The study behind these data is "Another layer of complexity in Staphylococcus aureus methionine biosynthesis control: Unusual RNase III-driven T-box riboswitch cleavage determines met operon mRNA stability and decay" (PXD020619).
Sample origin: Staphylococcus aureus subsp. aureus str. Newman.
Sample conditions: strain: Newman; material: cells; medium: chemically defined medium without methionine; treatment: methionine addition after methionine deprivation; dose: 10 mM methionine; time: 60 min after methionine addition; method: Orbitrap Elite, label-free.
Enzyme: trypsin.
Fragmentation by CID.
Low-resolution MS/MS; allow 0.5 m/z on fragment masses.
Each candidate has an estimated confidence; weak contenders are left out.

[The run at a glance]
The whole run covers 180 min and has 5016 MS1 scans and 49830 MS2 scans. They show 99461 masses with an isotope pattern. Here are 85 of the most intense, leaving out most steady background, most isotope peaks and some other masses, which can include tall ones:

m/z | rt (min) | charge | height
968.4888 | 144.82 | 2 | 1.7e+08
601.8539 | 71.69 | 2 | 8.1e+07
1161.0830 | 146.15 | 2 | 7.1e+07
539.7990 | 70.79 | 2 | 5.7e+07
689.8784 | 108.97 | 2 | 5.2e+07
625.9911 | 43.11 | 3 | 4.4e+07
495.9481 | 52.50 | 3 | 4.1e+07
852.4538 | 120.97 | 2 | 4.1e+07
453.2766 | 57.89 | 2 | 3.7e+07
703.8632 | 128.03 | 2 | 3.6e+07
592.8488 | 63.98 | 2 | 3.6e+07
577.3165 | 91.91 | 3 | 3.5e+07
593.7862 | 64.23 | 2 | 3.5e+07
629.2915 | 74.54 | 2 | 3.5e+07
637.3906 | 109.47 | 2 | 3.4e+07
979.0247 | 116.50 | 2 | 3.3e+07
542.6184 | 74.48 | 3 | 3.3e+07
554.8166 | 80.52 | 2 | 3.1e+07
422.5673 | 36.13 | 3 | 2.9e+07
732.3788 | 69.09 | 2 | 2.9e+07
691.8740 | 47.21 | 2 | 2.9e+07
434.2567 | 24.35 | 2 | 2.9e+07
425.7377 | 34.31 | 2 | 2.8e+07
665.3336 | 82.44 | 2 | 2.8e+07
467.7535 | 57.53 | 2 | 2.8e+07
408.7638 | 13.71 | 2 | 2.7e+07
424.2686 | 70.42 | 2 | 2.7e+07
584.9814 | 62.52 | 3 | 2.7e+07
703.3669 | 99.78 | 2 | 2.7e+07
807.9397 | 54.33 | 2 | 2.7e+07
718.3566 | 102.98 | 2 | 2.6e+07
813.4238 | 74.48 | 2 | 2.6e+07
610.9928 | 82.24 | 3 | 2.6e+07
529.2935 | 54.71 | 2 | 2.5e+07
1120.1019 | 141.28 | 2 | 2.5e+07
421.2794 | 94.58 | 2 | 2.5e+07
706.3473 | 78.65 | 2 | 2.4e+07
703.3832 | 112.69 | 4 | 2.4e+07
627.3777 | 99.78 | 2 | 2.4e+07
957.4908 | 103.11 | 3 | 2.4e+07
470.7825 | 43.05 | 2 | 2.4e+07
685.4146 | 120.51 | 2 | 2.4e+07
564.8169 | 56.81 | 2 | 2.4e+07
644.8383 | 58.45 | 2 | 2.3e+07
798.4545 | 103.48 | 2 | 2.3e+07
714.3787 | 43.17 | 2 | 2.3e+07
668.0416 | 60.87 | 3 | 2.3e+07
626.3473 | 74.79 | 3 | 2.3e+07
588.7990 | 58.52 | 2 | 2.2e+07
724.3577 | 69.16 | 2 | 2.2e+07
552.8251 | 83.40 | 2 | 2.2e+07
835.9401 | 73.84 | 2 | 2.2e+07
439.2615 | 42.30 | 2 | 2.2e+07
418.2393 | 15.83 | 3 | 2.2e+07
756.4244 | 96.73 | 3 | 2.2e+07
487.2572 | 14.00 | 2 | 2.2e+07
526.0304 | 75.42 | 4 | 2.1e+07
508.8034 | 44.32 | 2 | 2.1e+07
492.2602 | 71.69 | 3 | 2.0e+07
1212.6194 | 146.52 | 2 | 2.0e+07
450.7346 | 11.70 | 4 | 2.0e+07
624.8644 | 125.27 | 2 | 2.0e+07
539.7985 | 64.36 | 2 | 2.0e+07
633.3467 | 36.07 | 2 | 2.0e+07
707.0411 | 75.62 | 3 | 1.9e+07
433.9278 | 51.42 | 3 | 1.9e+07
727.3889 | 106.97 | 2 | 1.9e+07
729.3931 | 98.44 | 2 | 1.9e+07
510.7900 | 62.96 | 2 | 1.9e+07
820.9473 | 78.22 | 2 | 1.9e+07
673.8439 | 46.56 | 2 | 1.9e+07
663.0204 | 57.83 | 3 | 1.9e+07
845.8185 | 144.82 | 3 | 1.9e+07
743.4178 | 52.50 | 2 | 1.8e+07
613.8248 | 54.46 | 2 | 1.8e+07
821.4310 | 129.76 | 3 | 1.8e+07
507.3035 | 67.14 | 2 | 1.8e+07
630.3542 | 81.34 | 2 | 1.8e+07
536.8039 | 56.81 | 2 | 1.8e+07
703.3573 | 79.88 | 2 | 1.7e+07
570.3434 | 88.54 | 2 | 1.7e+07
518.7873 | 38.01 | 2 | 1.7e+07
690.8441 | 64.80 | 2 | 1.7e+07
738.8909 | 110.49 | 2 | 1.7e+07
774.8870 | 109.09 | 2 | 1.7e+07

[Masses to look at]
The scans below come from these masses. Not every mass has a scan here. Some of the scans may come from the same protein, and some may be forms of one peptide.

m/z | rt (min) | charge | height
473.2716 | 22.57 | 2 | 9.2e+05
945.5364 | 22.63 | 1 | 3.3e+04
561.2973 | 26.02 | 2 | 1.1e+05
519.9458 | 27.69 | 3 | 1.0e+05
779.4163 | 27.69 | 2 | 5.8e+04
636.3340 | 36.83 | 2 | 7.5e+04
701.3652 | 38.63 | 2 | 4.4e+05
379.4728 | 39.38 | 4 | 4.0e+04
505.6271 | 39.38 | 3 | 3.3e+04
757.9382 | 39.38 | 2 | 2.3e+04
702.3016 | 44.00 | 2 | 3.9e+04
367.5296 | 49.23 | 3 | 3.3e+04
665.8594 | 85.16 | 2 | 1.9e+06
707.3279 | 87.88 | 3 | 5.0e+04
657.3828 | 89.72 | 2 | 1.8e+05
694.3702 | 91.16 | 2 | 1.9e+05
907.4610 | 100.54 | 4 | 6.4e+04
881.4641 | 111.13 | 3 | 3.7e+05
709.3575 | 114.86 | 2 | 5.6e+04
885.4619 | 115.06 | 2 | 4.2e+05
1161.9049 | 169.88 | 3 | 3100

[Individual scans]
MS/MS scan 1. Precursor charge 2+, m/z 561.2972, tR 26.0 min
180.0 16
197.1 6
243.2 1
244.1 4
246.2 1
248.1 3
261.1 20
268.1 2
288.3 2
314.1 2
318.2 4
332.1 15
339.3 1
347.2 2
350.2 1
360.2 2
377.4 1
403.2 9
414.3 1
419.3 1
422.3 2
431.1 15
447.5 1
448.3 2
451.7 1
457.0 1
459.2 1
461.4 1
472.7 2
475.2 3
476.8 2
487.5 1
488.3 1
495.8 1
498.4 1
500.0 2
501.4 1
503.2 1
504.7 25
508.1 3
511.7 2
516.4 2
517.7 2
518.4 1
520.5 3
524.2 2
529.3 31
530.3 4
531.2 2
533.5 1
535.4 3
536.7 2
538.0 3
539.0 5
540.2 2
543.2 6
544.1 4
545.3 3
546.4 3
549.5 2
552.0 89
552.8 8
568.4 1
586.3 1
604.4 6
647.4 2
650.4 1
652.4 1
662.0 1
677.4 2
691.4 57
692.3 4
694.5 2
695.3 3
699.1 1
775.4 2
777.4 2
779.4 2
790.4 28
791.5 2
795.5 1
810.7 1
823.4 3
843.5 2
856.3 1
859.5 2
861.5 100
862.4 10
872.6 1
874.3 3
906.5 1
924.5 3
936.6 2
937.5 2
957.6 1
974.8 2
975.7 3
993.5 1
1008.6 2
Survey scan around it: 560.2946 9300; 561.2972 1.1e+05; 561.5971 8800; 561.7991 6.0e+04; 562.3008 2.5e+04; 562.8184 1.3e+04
Peaks accounted for: 244.1 b2-NH3, 248.1 y2, 261.1 b2, 332.1 b3, 347.2 y3, 403.2 a4, 431.1 b4 or y8^2, 475.2 y4, 504.7 y9^2, 552.0 precursor-H2O^2, 604.4 y5, 647.4 b6, 691.4 y6, 692.3 y6 isotope, 790.4 y7, 791.5 y7 isotope, 861.5 y8, 862.4 y8 isotope, 874.3 b8
Sequence: LM[+15.9949]AVSEQVTK [secure]
From: Thymidine kinase (tdk, P65230)

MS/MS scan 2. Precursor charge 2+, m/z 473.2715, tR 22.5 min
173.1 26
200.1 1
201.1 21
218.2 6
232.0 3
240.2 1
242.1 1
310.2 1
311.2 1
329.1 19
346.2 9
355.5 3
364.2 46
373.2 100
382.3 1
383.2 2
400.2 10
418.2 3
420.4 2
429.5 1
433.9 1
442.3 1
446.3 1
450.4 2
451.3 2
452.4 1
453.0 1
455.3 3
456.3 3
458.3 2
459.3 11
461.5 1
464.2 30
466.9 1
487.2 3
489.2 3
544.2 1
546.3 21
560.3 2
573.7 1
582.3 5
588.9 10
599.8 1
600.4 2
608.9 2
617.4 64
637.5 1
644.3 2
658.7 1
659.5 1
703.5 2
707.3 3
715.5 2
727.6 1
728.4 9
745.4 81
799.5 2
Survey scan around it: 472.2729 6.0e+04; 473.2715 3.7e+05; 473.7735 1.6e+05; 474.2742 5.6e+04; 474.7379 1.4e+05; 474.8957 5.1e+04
Peaks accounted for: 173.1 a2, 201.1 b2, 218.2 y2, 329.1 b3, 346.2 y3, 364.2 y7-H2O^2, 373.2 y7^2, 383.2 b4-NH3, 400.2 b4, 459.3 y4, 464.2 precursor-H2O^2, 487.2 b5, 546.3 y5, 582.3 b6-H2O, 617.4 y6, 728.4 b7, 745.4 y7, 799.5 b8
Sequence: SIQASIQAK [secure]
From: 4-hydroxy-tetrahydrodipicolinate synthase (dapA, A6QGU6)

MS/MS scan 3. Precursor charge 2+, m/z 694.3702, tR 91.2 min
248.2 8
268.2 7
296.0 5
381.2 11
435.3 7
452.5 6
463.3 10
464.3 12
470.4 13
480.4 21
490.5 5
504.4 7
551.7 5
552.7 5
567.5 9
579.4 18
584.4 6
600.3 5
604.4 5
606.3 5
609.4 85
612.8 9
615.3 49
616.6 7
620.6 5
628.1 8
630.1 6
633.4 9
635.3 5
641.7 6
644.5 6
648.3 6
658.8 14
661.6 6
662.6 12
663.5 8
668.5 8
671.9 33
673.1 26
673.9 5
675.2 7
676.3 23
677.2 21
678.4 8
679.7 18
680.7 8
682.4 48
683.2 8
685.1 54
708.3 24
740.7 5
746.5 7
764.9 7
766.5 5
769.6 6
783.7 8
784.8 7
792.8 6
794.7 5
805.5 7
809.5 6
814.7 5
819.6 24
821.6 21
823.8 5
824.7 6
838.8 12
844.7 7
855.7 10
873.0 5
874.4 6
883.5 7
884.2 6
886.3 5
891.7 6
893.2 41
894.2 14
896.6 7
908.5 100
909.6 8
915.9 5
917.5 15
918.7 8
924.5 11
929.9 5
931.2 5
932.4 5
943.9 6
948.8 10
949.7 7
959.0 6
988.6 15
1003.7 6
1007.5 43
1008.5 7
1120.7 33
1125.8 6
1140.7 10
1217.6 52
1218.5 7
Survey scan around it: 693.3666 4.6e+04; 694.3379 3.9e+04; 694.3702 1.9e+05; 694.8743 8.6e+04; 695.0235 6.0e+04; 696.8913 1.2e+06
Peaks accounted for: 248.2 y2, 268.2 b2, 381.2 b3, 463.3 b4-NH3, 464.3 y4, 480.4 b4, 567.5 b5, 579.4 y5, 609.4 y11^2, 685.1 precursor-H2O^2, 708.3 y6, 809.5 b7, 908.5 y8, 909.6 y8 isotope, 924.5 b8, 1007.5 y9, 1008.5 y9 isotope, 1120.7 y10, 1140.7 b10, 1217.6 y11, 1218.5 y11 isotope
Sequence: [+57.0215]-LPLVSLEDTDTK [favoured]
From: 4-hydroxy-tetrahydrodipicolinate synthase (dapA, A6QGU6), if the peptide is right

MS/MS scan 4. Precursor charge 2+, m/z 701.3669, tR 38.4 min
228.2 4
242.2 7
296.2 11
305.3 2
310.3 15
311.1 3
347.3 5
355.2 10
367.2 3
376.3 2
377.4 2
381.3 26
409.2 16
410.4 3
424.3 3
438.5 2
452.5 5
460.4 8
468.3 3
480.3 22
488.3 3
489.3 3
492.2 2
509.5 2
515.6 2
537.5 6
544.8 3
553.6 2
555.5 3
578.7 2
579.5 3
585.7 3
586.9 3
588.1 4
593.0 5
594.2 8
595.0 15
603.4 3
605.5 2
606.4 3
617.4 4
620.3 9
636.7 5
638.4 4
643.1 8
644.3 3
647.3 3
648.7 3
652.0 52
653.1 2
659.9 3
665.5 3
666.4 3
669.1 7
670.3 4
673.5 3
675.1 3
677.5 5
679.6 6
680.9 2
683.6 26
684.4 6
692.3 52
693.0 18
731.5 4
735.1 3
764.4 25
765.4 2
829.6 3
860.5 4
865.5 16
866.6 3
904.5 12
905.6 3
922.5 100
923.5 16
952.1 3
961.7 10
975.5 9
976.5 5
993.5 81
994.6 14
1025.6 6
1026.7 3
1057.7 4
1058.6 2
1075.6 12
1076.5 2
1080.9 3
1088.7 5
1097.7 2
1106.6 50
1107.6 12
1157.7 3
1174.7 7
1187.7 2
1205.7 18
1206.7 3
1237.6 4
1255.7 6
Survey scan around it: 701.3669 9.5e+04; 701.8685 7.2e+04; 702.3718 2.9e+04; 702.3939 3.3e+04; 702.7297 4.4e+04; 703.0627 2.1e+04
Peaks accounted for: 296.2 b3, 381.3 a4, 409.2 b4, 410.4 b4 isotope, 480.3 b5, 492.2 y4, 537.5 b6, 606.4 y5, 620.3 b7-H2O, 638.4 b7, 652.0 y13^2, 677.5 b8-H2O, 692.3 precursor-H2O^2, 764.4 y7, 765.4 y7 isotope, 865.5 y8, 866.6 y8 isotope, 904.5 y9-H2O, 905.6 y9-H2O isotope, 922.5 y9, 923.5 y9 isotope, 975.5 y10-H2O, 993.5 y10, 994.6 y10 isotope, 1025.6 b11, 1026.7 b11 isotope, 1106.6 y11, 1107.6 y11 isotope, 1187.7 y12-H2O, 1205.7 y12, 1206.7 y12 isotope, 1237.6 b13-H2O, 1255.7 b13
Sequence: VPVIAGTGTNDTEK [secure]
From: 4-hydroxy-tetrahydrodipicolinate synthase (dapA, A6QGU6)

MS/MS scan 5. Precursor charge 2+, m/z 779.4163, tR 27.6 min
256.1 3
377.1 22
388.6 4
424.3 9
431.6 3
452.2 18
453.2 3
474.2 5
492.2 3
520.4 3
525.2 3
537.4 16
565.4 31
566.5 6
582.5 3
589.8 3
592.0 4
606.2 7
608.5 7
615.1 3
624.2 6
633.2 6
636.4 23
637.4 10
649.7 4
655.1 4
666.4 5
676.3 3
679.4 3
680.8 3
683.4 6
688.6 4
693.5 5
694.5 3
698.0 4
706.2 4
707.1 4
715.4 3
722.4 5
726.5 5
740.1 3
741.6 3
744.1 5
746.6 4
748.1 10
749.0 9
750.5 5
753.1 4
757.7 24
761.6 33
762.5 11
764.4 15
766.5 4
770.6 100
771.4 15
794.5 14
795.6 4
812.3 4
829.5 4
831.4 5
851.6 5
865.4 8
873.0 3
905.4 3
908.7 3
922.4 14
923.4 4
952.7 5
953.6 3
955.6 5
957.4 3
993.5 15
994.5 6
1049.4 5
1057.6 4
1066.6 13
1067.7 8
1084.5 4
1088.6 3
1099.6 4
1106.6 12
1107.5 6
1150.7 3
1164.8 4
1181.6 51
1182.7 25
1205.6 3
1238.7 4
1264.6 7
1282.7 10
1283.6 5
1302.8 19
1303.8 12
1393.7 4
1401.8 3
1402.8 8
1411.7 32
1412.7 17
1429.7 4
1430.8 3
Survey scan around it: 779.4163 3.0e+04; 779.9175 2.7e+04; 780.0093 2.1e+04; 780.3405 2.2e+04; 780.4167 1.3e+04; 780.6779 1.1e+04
Against scan 4, the neutral mass is about 156.10 Da heavier. The peaks in common include scan 4's y4, y5, y7, y8, y9, y10, y11 and y12. Moved by the same mass: that scan's b3 to 452.2 (b4 here), b4 to 565.4 (b5 here), b5 to 636.4 (b6 here), b6 to 693.5 (b7 here), b7 to 794.5 (b8 here).
Peaks accounted for: 256.1 b2, 377.1 y3, 424.3 a4 or y8-H2O^2, 452.2 b4, 453.2 b4 isotope, 474.2 y4-H2O, 492.2 y4, 537.4 a5, 565.4 b5, 566.5 b5 isotope, 606.2 y5, 608.5 a6, 636.4 b6, 637.4 b6 isotope, 676.3 b7-NH3, 693.5 b7, 694.5 b7 isotope, 764.4 y7, 766.5 a8, 770.6 precursor-H2O^2, 794.5 b8, 795.6 b8 isotope, 851.6 b9, 865.4 y8, 905.4 y9-NH3, 922.4 y9, 923.4 y9 isotope, 952.7 b10, 953.6 b10 isotope, 993.5 y10, 994.5 y10 isotope, 1066.6 b11, 1067.7 b11 isotope, 1106.6 y11, 1107.5 y11 isotope, 1181.6 b12, 1182.7 b12 isotope, 1205.6 y12, 1264.6 b13-H2O, 1282.7 b13, 1283.6 b13 isotope, 1302.8 y13, 1303.8 y13 isotope, 1393.7 b14-H2O, 1401.8 y14, 1411.7 b14, 1412.7 b14 isotope
Sequence: RVPVIAGTGTNDTEK [secure]
From: 4-hydroxy-tetrahydrodipicolinate synthase (dapA, A6QGU6)

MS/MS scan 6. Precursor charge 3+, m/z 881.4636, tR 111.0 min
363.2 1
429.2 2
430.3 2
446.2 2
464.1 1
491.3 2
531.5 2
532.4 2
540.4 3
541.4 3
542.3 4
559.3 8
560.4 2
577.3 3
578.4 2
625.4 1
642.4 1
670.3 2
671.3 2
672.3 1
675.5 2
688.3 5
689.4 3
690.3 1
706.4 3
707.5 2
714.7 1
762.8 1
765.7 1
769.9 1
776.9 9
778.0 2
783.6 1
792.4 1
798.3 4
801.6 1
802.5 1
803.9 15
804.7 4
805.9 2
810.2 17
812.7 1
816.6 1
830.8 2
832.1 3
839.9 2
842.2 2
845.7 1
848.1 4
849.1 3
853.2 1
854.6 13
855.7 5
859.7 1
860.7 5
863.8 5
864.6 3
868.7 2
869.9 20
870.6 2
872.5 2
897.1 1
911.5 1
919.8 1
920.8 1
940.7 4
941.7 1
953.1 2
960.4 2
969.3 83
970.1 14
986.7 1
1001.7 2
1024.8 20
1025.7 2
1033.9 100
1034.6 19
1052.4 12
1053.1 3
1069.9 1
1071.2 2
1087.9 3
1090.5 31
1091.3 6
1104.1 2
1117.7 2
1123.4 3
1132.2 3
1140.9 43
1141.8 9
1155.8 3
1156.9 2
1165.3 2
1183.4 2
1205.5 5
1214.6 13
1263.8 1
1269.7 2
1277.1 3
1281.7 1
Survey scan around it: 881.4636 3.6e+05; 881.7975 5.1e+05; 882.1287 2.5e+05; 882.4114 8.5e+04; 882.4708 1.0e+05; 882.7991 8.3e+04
Peaks accounted for: 803.9 y7, 810.2 y21^3, 969.3 y17^2 or b17^2, 1024.8 y18-H2O^2, 1033.9 y18^2 or b9, 1090.5 y19^2, 1140.9 y20^2, 1155.8 y10, 1214.6 y21^2
Sequence: TNM[+15.9949]TIEPETVEILSQHPYIVALK [secure]
From: 4-hydroxy-tetrahydrodipicolinate synthase (dapA, A6QGU6)

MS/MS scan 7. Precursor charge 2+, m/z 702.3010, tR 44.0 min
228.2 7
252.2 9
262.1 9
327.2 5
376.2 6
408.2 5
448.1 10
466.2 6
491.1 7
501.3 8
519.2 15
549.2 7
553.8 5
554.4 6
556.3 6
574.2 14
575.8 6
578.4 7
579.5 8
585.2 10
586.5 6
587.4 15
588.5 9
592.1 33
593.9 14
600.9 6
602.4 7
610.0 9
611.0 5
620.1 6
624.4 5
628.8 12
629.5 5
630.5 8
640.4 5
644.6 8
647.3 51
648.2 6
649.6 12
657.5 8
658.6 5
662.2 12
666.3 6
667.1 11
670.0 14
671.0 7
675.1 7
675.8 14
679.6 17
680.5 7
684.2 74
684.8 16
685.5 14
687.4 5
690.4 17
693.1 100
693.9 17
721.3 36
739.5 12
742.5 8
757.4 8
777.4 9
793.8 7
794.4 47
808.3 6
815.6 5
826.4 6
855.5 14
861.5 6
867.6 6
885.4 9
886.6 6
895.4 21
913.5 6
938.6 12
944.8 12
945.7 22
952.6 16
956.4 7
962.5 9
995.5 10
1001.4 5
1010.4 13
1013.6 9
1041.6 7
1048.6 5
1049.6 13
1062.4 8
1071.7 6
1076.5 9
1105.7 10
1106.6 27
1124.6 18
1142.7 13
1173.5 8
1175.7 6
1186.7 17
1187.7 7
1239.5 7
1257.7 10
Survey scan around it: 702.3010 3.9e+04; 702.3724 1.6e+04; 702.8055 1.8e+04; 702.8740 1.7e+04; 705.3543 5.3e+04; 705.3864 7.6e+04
Peaks accounted for: 262.1 y2, 376.2 b3-H2O, 448.1 y4, 491.1 b4-H2O, 501.3 y5-H2O, 519.2 y5, 587.4 y10^2, 592.1 b5-H2O, 628.8 b11^2 or y11-H2O^2, 647.3 y6, 648.2 y6 isotope, 693.1 precursor-H2O^2, 757.4 b6, 794.4 y7, 885.4 b7, 886.6 b7 isotope, 895.4 y8, 956.4 b8, 995.5 b9-H2O, 1010.4 y9, 1124.6 b10-H2O, 1173.5 y10, 1239.5 b11-NH3
Sequence: ETYDTFKAGENE [secure]
From: 4-hydroxy-tetrahydrodipicolinate synthase (dapA, A6QGU6)

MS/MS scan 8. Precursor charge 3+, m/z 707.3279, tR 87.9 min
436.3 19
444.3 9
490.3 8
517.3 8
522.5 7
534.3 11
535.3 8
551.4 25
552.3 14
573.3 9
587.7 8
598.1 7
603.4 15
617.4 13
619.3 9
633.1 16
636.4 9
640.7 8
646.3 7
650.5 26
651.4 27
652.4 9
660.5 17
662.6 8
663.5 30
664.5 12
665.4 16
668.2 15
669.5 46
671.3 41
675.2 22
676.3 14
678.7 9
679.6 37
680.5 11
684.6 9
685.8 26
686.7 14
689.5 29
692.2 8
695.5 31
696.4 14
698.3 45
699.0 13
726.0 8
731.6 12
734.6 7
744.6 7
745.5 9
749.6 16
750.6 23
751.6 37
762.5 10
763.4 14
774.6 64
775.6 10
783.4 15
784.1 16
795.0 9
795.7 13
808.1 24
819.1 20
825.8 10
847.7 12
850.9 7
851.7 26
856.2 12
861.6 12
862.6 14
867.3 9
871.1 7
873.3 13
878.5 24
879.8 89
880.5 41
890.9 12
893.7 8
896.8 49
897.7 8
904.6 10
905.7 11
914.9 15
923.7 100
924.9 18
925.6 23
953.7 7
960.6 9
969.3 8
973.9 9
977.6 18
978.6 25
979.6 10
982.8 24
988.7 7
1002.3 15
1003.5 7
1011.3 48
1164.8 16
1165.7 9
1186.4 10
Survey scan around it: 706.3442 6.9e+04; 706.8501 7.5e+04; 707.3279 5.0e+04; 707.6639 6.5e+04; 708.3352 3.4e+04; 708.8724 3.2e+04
Peaks accounted for: 573.3 y4, 619.3 b7, 669.5 y17^3, 685.8 y11^2, 751.6 y12^2, 774.6 b15^2, 808.1 y13^2, 851.7 y14^2, 871.1 y15-H2O^2, 879.8 y15^2, 923.7 y16^2
Sequence: GGC[+57.0215]SGSLMNLLQQSNFNHR [secure]
From: tRNA-specific adenosine deaminase (tadA, Q99W51)

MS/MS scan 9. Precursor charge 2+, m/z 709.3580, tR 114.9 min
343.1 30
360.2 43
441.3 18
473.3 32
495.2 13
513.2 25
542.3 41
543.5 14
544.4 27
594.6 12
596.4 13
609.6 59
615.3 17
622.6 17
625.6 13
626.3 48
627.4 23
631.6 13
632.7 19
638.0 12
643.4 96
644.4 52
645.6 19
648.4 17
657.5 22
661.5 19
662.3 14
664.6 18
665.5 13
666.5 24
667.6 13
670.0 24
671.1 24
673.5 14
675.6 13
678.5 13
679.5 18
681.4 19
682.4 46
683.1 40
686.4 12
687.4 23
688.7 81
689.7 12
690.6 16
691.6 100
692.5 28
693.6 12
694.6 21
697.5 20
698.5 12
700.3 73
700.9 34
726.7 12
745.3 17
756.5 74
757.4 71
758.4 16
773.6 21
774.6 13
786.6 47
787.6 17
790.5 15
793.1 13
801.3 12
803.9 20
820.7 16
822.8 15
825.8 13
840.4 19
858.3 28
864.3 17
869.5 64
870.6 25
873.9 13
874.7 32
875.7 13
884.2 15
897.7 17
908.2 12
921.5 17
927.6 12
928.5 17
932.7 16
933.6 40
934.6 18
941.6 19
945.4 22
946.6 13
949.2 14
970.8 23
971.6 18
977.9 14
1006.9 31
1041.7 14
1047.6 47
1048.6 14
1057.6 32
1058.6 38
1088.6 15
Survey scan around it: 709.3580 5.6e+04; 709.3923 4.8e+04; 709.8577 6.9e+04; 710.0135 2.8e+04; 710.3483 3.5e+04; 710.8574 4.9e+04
Peaks accounted for: 343.1 b3-H2O, 441.3 y3, 542.3 y4, 543.5 y4 isotope, 609.6 y10^2, 643.4 y5, 644.4 y5 isotope, 700.3 precursor-H2O^2, 756.5 y6, 869.5 y7, 870.6 y7 isotope, 1057.6 y9
Sequence: EAC[+57.0215]STLLTTFFK [probable]
From: tRNA-specific adenosine deaminase (tadA, Q99W51)

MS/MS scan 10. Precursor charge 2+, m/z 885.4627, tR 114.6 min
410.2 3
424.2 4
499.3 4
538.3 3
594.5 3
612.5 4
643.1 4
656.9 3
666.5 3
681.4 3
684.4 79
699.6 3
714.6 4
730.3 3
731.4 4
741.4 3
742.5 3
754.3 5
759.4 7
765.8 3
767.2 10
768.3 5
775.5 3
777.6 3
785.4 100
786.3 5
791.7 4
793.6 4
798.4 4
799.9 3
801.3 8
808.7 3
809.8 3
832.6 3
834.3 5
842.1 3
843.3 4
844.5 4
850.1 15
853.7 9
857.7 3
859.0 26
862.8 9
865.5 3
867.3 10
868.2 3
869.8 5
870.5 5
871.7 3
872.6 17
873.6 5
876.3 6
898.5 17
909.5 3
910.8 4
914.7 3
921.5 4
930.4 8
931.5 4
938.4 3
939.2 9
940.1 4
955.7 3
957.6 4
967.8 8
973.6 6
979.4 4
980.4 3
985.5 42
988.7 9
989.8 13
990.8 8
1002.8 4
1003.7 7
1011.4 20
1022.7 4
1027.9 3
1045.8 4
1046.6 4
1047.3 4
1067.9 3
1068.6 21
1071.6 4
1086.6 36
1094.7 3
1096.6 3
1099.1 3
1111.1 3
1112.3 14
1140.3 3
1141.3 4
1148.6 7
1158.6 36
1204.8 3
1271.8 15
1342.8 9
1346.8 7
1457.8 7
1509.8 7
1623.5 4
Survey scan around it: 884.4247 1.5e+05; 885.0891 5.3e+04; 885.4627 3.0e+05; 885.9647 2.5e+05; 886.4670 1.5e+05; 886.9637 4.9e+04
Peaks accounted for: 410.2 b5-H2O, 424.2 y3, 499.3 b6, 612.5 b7, 666.5 y5-H2O, 684.4 y5, 731.4 a8, 741.4 b8-H2O, 759.4 b8, 785.4 y6, 786.3 y6 isotope, 844.5 a9, 850.1 y15^2, 872.6 b9, 873.6 b9 isotope, 898.5 y7, 957.6 a10, 985.5 b10, 1011.4 y8, 1068.6 b11-H2O, 1086.6 b11, 1158.6 y9, 1271.8 y10, 1342.8 y11, 1346.8 b13, 1457.8 y12, 1509.8 b14
Sequence: ALGADAIM[+15.9949]LITPYYNK [secure]
From: 4-hydroxy-tetrahydrodipicolinate synthase (dapA, A6QGU6)

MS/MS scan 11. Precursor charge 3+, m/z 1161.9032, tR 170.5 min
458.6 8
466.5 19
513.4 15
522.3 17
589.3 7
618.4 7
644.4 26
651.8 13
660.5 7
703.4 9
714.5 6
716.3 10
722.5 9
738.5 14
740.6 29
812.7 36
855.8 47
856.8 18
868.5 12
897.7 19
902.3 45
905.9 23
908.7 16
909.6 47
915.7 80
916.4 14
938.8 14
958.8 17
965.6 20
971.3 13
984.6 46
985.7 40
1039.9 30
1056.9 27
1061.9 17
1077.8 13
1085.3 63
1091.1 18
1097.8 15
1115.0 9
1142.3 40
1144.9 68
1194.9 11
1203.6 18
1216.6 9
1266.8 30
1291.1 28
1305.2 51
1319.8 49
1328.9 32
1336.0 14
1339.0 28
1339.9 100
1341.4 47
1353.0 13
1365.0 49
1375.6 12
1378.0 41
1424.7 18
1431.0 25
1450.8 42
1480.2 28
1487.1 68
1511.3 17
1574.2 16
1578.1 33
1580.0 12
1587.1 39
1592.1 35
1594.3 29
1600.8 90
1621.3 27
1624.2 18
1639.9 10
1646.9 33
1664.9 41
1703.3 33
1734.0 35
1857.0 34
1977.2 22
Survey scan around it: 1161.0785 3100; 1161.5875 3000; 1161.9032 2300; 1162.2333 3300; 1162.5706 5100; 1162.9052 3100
Peaks accounted for: none
Sequence: none found

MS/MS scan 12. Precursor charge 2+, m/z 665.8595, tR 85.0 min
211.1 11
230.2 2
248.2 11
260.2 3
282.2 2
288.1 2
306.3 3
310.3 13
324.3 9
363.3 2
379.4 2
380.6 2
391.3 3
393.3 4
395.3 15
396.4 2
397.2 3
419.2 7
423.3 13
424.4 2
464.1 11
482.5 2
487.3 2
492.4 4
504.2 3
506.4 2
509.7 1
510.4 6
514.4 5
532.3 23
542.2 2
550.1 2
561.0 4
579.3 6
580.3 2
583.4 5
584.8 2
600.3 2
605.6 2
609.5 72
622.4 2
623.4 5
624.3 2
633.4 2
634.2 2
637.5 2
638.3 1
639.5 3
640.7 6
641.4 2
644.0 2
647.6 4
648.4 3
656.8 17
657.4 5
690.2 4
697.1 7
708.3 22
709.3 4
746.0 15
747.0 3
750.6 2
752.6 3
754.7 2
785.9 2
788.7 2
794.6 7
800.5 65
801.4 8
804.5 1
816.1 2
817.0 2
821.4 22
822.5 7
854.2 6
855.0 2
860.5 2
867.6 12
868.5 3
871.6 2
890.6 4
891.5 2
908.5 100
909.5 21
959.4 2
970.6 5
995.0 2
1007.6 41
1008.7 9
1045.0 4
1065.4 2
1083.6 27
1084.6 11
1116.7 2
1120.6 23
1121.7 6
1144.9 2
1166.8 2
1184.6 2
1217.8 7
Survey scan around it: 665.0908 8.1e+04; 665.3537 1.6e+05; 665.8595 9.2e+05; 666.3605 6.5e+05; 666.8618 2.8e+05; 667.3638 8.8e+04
Peaks accounted for: 211.1 b2, 248.2 y2, 306.3 b3-H2O, 324.3 b3, 395.3 a4, 423.3 b4, 424.4 b4 isotope, 464.1 y4, 492.4 b5-H2O, 510.4 b5, 579.3 y5, 580.3 y5 isotope, 609.5 y11^2, 623.4 b6, 624.3 b6 isotope, 656.8 precursor-H2O^2, 708.3 y6, 709.3 y6 isotope, 752.6 b7, 821.4 y7, 822.5 y7 isotope, 867.6 b8, 868.5 b8 isotope, 908.5 y8, 909.5 y8 isotope, 1007.6 y9, 1008.7 y9 isotope, 1083.6 b10, 1084.6 b10 isotope, 1120.6 y10, 1121.7 y10 isotope, 1184.6 b11, 1217.8 y11
Sequence: LPLVSLEDTDTK [secure]
From: 4-hydroxy-tetrahydrodipicolinate synthase (dapA, A6QGU6)

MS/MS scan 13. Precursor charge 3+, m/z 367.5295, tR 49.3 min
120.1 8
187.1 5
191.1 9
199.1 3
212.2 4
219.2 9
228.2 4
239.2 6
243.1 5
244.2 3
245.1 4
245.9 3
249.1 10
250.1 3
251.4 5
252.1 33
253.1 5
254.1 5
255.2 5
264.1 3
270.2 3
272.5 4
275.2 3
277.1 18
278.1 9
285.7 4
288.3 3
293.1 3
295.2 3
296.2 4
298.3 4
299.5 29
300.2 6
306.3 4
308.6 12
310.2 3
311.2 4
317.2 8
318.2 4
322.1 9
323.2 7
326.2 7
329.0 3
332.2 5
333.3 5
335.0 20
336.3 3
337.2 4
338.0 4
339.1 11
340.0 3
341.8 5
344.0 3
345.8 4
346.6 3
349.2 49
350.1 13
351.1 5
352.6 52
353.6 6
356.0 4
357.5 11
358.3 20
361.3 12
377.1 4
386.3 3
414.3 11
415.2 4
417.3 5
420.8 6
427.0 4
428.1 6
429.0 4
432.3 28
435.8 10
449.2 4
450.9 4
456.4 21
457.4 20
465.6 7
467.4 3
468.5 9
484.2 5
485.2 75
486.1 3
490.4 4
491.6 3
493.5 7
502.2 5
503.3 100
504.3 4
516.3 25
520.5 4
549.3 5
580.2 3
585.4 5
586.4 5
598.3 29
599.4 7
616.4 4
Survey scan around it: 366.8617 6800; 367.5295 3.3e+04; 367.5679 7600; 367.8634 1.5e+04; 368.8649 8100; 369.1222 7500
Peaks accounted for: 120.1 imm. F, 252.1 y5^2, 308.6 y6^2, 317.2 y3, 414.3 b3 or y4-H2O, 432.3 y4, 485.2 b4, 486.1 b4 isotope, 503.3 y5, 504.3 y5 isotope, 598.3 b5, 599.4 b5 isotope, 616.4 y6
Sequence: HFEAIADAVK [secure]
From: 4-hydroxy-tetrahydrodipicolinate synthase (dapA, A6QGU6)

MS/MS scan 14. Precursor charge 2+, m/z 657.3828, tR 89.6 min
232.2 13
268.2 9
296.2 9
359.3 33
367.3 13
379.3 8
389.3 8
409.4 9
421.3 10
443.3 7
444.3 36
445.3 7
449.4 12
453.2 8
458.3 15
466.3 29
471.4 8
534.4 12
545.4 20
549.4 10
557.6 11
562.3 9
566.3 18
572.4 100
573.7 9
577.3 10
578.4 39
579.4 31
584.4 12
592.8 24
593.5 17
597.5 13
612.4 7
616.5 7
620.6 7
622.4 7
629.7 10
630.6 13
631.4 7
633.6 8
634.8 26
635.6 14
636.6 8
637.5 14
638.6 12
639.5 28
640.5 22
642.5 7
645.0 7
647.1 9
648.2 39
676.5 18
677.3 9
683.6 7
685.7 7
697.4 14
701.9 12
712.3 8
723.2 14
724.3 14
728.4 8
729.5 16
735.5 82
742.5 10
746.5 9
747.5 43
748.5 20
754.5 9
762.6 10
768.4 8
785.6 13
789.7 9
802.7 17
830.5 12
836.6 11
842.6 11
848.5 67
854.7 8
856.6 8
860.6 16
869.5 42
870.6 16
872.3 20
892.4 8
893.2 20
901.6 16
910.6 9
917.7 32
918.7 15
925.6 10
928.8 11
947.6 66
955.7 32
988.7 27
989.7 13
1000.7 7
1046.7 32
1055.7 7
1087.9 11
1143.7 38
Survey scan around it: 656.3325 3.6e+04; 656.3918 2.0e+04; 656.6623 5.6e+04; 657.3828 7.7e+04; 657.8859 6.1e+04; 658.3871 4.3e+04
Peaks accounted for: 268.2 b2, 359.3 y3, 367.3 b3, 458.3 y4, 466.3 b4, 572.4 y5, 648.2 precursor-H2O^2, 735.5 y6, 742.5 b6, 830.5 y7-H2O, 848.5 y7, 856.6 b7, 947.6 y8, 955.7 b8, 1046.7 y9, 1143.7 y10
Sequence: [+57.0215]-LPVVLYNVPSR [probable]
From: 4-hydroxy-tetrahydrodipicolinate synthase (dapA, A6QGU6)

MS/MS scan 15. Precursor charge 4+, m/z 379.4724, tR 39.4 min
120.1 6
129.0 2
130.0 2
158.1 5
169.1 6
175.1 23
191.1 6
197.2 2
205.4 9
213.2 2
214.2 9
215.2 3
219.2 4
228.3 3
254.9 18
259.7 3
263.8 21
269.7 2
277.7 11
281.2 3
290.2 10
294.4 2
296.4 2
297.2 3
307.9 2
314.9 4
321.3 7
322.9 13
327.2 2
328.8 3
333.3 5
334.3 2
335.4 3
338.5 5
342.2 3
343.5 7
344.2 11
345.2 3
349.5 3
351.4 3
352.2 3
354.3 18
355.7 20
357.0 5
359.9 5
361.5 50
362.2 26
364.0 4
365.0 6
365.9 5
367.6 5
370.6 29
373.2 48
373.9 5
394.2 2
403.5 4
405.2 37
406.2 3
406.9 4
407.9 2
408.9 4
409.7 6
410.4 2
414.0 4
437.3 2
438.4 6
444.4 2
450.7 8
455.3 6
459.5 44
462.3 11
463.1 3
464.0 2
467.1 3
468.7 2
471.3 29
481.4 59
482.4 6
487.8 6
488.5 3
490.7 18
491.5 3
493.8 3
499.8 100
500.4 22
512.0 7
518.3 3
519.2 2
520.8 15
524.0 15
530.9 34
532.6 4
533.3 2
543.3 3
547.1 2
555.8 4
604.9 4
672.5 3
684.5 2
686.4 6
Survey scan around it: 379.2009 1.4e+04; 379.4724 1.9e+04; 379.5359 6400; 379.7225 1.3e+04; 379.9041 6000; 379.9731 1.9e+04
Peaks accounted for: 120.1 imm. F, 175.1 y1, 290.2 y2, 354.3 y9^3, 405.2 y3, 406.2 y3 isotope, 481.4 y8^2, 499.8 b9^2, 518.3 y4, 530.9 y9^2, 686.4 y6
Sequence: QKVVVFKPAIDDR [secure]
From: Thymidine kinase (tdk, P65230)

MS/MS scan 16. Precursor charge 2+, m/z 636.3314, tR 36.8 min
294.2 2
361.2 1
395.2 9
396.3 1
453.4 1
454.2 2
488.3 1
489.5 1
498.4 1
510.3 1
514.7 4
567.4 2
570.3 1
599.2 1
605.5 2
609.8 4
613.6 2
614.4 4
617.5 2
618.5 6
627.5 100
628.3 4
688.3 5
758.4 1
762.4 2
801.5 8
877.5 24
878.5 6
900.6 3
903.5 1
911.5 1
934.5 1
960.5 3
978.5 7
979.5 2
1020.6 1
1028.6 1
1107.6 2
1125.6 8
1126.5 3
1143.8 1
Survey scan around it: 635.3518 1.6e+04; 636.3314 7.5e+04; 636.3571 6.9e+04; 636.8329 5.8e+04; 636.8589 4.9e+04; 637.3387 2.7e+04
Peaks accounted for: 294.2 y2, 395.2 y3, 396.3 y3 isotope, 510.3 y4, 627.5 precursor-H2O^2, 762.4 b6, 877.5 b7, 878.5 b7 isotope, 960.5 b8-H2O, 978.5 b8, 979.5 b8 isotope, 1125.6 b9, 1126.5 b9 isotope
Sequence: VLRETYDTFK [probable]
From: 4-hydroxy-tetrahydrodipicolinate synthase (dapA, A6QGU6)

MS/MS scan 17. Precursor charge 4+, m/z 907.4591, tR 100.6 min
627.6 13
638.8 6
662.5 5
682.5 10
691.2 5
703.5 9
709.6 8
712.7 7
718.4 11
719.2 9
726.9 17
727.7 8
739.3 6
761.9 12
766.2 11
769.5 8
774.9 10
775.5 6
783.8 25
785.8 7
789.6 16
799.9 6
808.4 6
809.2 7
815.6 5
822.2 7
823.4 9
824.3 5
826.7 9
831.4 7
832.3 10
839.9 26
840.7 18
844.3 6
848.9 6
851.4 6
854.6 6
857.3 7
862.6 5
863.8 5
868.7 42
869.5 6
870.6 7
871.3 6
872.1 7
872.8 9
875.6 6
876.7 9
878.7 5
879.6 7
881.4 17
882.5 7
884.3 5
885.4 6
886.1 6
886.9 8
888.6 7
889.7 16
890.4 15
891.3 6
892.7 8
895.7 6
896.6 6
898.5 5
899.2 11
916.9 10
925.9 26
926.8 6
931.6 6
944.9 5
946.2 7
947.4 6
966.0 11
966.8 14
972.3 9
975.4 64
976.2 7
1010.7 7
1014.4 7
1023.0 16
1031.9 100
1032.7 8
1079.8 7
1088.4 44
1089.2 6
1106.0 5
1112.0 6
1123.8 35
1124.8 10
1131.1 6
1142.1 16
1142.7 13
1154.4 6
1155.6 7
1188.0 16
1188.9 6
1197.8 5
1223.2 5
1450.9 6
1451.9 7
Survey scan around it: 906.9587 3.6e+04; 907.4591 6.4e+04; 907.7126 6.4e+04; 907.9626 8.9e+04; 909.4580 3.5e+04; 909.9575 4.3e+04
Peaks accounted for: 627.6 b11^2, 703.5 y12^2, 726.9 b13^2, 783.8 b14^2, 789.6 y14^2, 839.9 b15^2 or y15^2, 868.7 y16^2, 889.7 b16^2, 925.9 y17^2, 966.0 y18-H2O^2 or b18-H2O^2, 975.4 b18^2 or y18^2, 1031.9 y19^2, 1088.4 y20^2, 1123.8 y21^2, 1188.0 y22^2, 1223.2 y23^2
Sequence: THVNFLLENNAQAIIVNGTTAESPTLTTDEKER [secure]
From: 4-hydroxy-tetrahydrodipicolinate synthase (dapA, A6QGU6)

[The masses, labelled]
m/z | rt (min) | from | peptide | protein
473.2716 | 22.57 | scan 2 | SIQASIQAK | dapA
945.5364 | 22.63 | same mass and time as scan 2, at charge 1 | SIQASIQAK | dapA
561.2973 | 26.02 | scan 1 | LM[+15.9949]AVSEQVTK | tdk
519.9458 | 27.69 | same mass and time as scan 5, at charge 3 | RVPVIAGTGTNDTEK | dapA
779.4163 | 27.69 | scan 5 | RVPVIAGTGTNDTEK | dapA
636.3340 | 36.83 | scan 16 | VLRETYDTFK | dapA
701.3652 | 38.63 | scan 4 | VPVIAGTGTNDTEK | dapA
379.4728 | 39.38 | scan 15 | QKVVVFKPAIDDR | tdk
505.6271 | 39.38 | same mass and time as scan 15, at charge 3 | QKVVVFKPAIDDR | tdk
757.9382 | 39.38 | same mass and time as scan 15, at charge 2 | QKVVVFKPAIDDR | tdk
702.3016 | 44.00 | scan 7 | ETYDTFKAGENE | dapA
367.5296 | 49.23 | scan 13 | HFEAIADAVK | dapA
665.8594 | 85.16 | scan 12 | LPLVSLEDTDTK | dapA
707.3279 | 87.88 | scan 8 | GGC[+57.0215]SGSLMNLLQQSNFNHR | tadA
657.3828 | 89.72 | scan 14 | [+57.0215]-LPVVLYNVPSR | dapA
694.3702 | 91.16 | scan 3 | [+57.0215]-LPLVSLEDTDTK (uncertain) | dapA, if the peptide is right
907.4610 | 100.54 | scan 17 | THVNFLLENNAQAIIVNGTTAESPTLTTDEKER | dapA
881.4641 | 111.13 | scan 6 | TNM[+15.9949]TIEPETVEILSQHPYIVALK | dapA
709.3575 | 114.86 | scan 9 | EAC[+57.0215]STLLTTFFK | tadA
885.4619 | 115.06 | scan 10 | ALGADAIM[+15.9949]LITPYYNK | dapA
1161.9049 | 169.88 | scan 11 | not assigned | -

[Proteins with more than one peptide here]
- Scans 1 and 15: 2 peptides of Thymidine kinase (tdk, P65230). These scans cover residues 37-49 and 131-140 of its 199 residues.
- Scans 2, 4, 5, 6, 7, 10, 12, 13, 14, 16 and 17: 11 peptides of 4-hydroxy-tetrahydrodipicolinate synthase (dapA, A6QGU6). These scans cover residues 28-60, 72-111, 120-163 and 269-295 of its 295 residues. Scan 3 may belong here too.
- Scans 8 and 9: 2 peptides of tRNA-specific adenosine deaminase (tadA, Q99W51). These scans cover residues 107-125 and 135-146 of its 156 residues.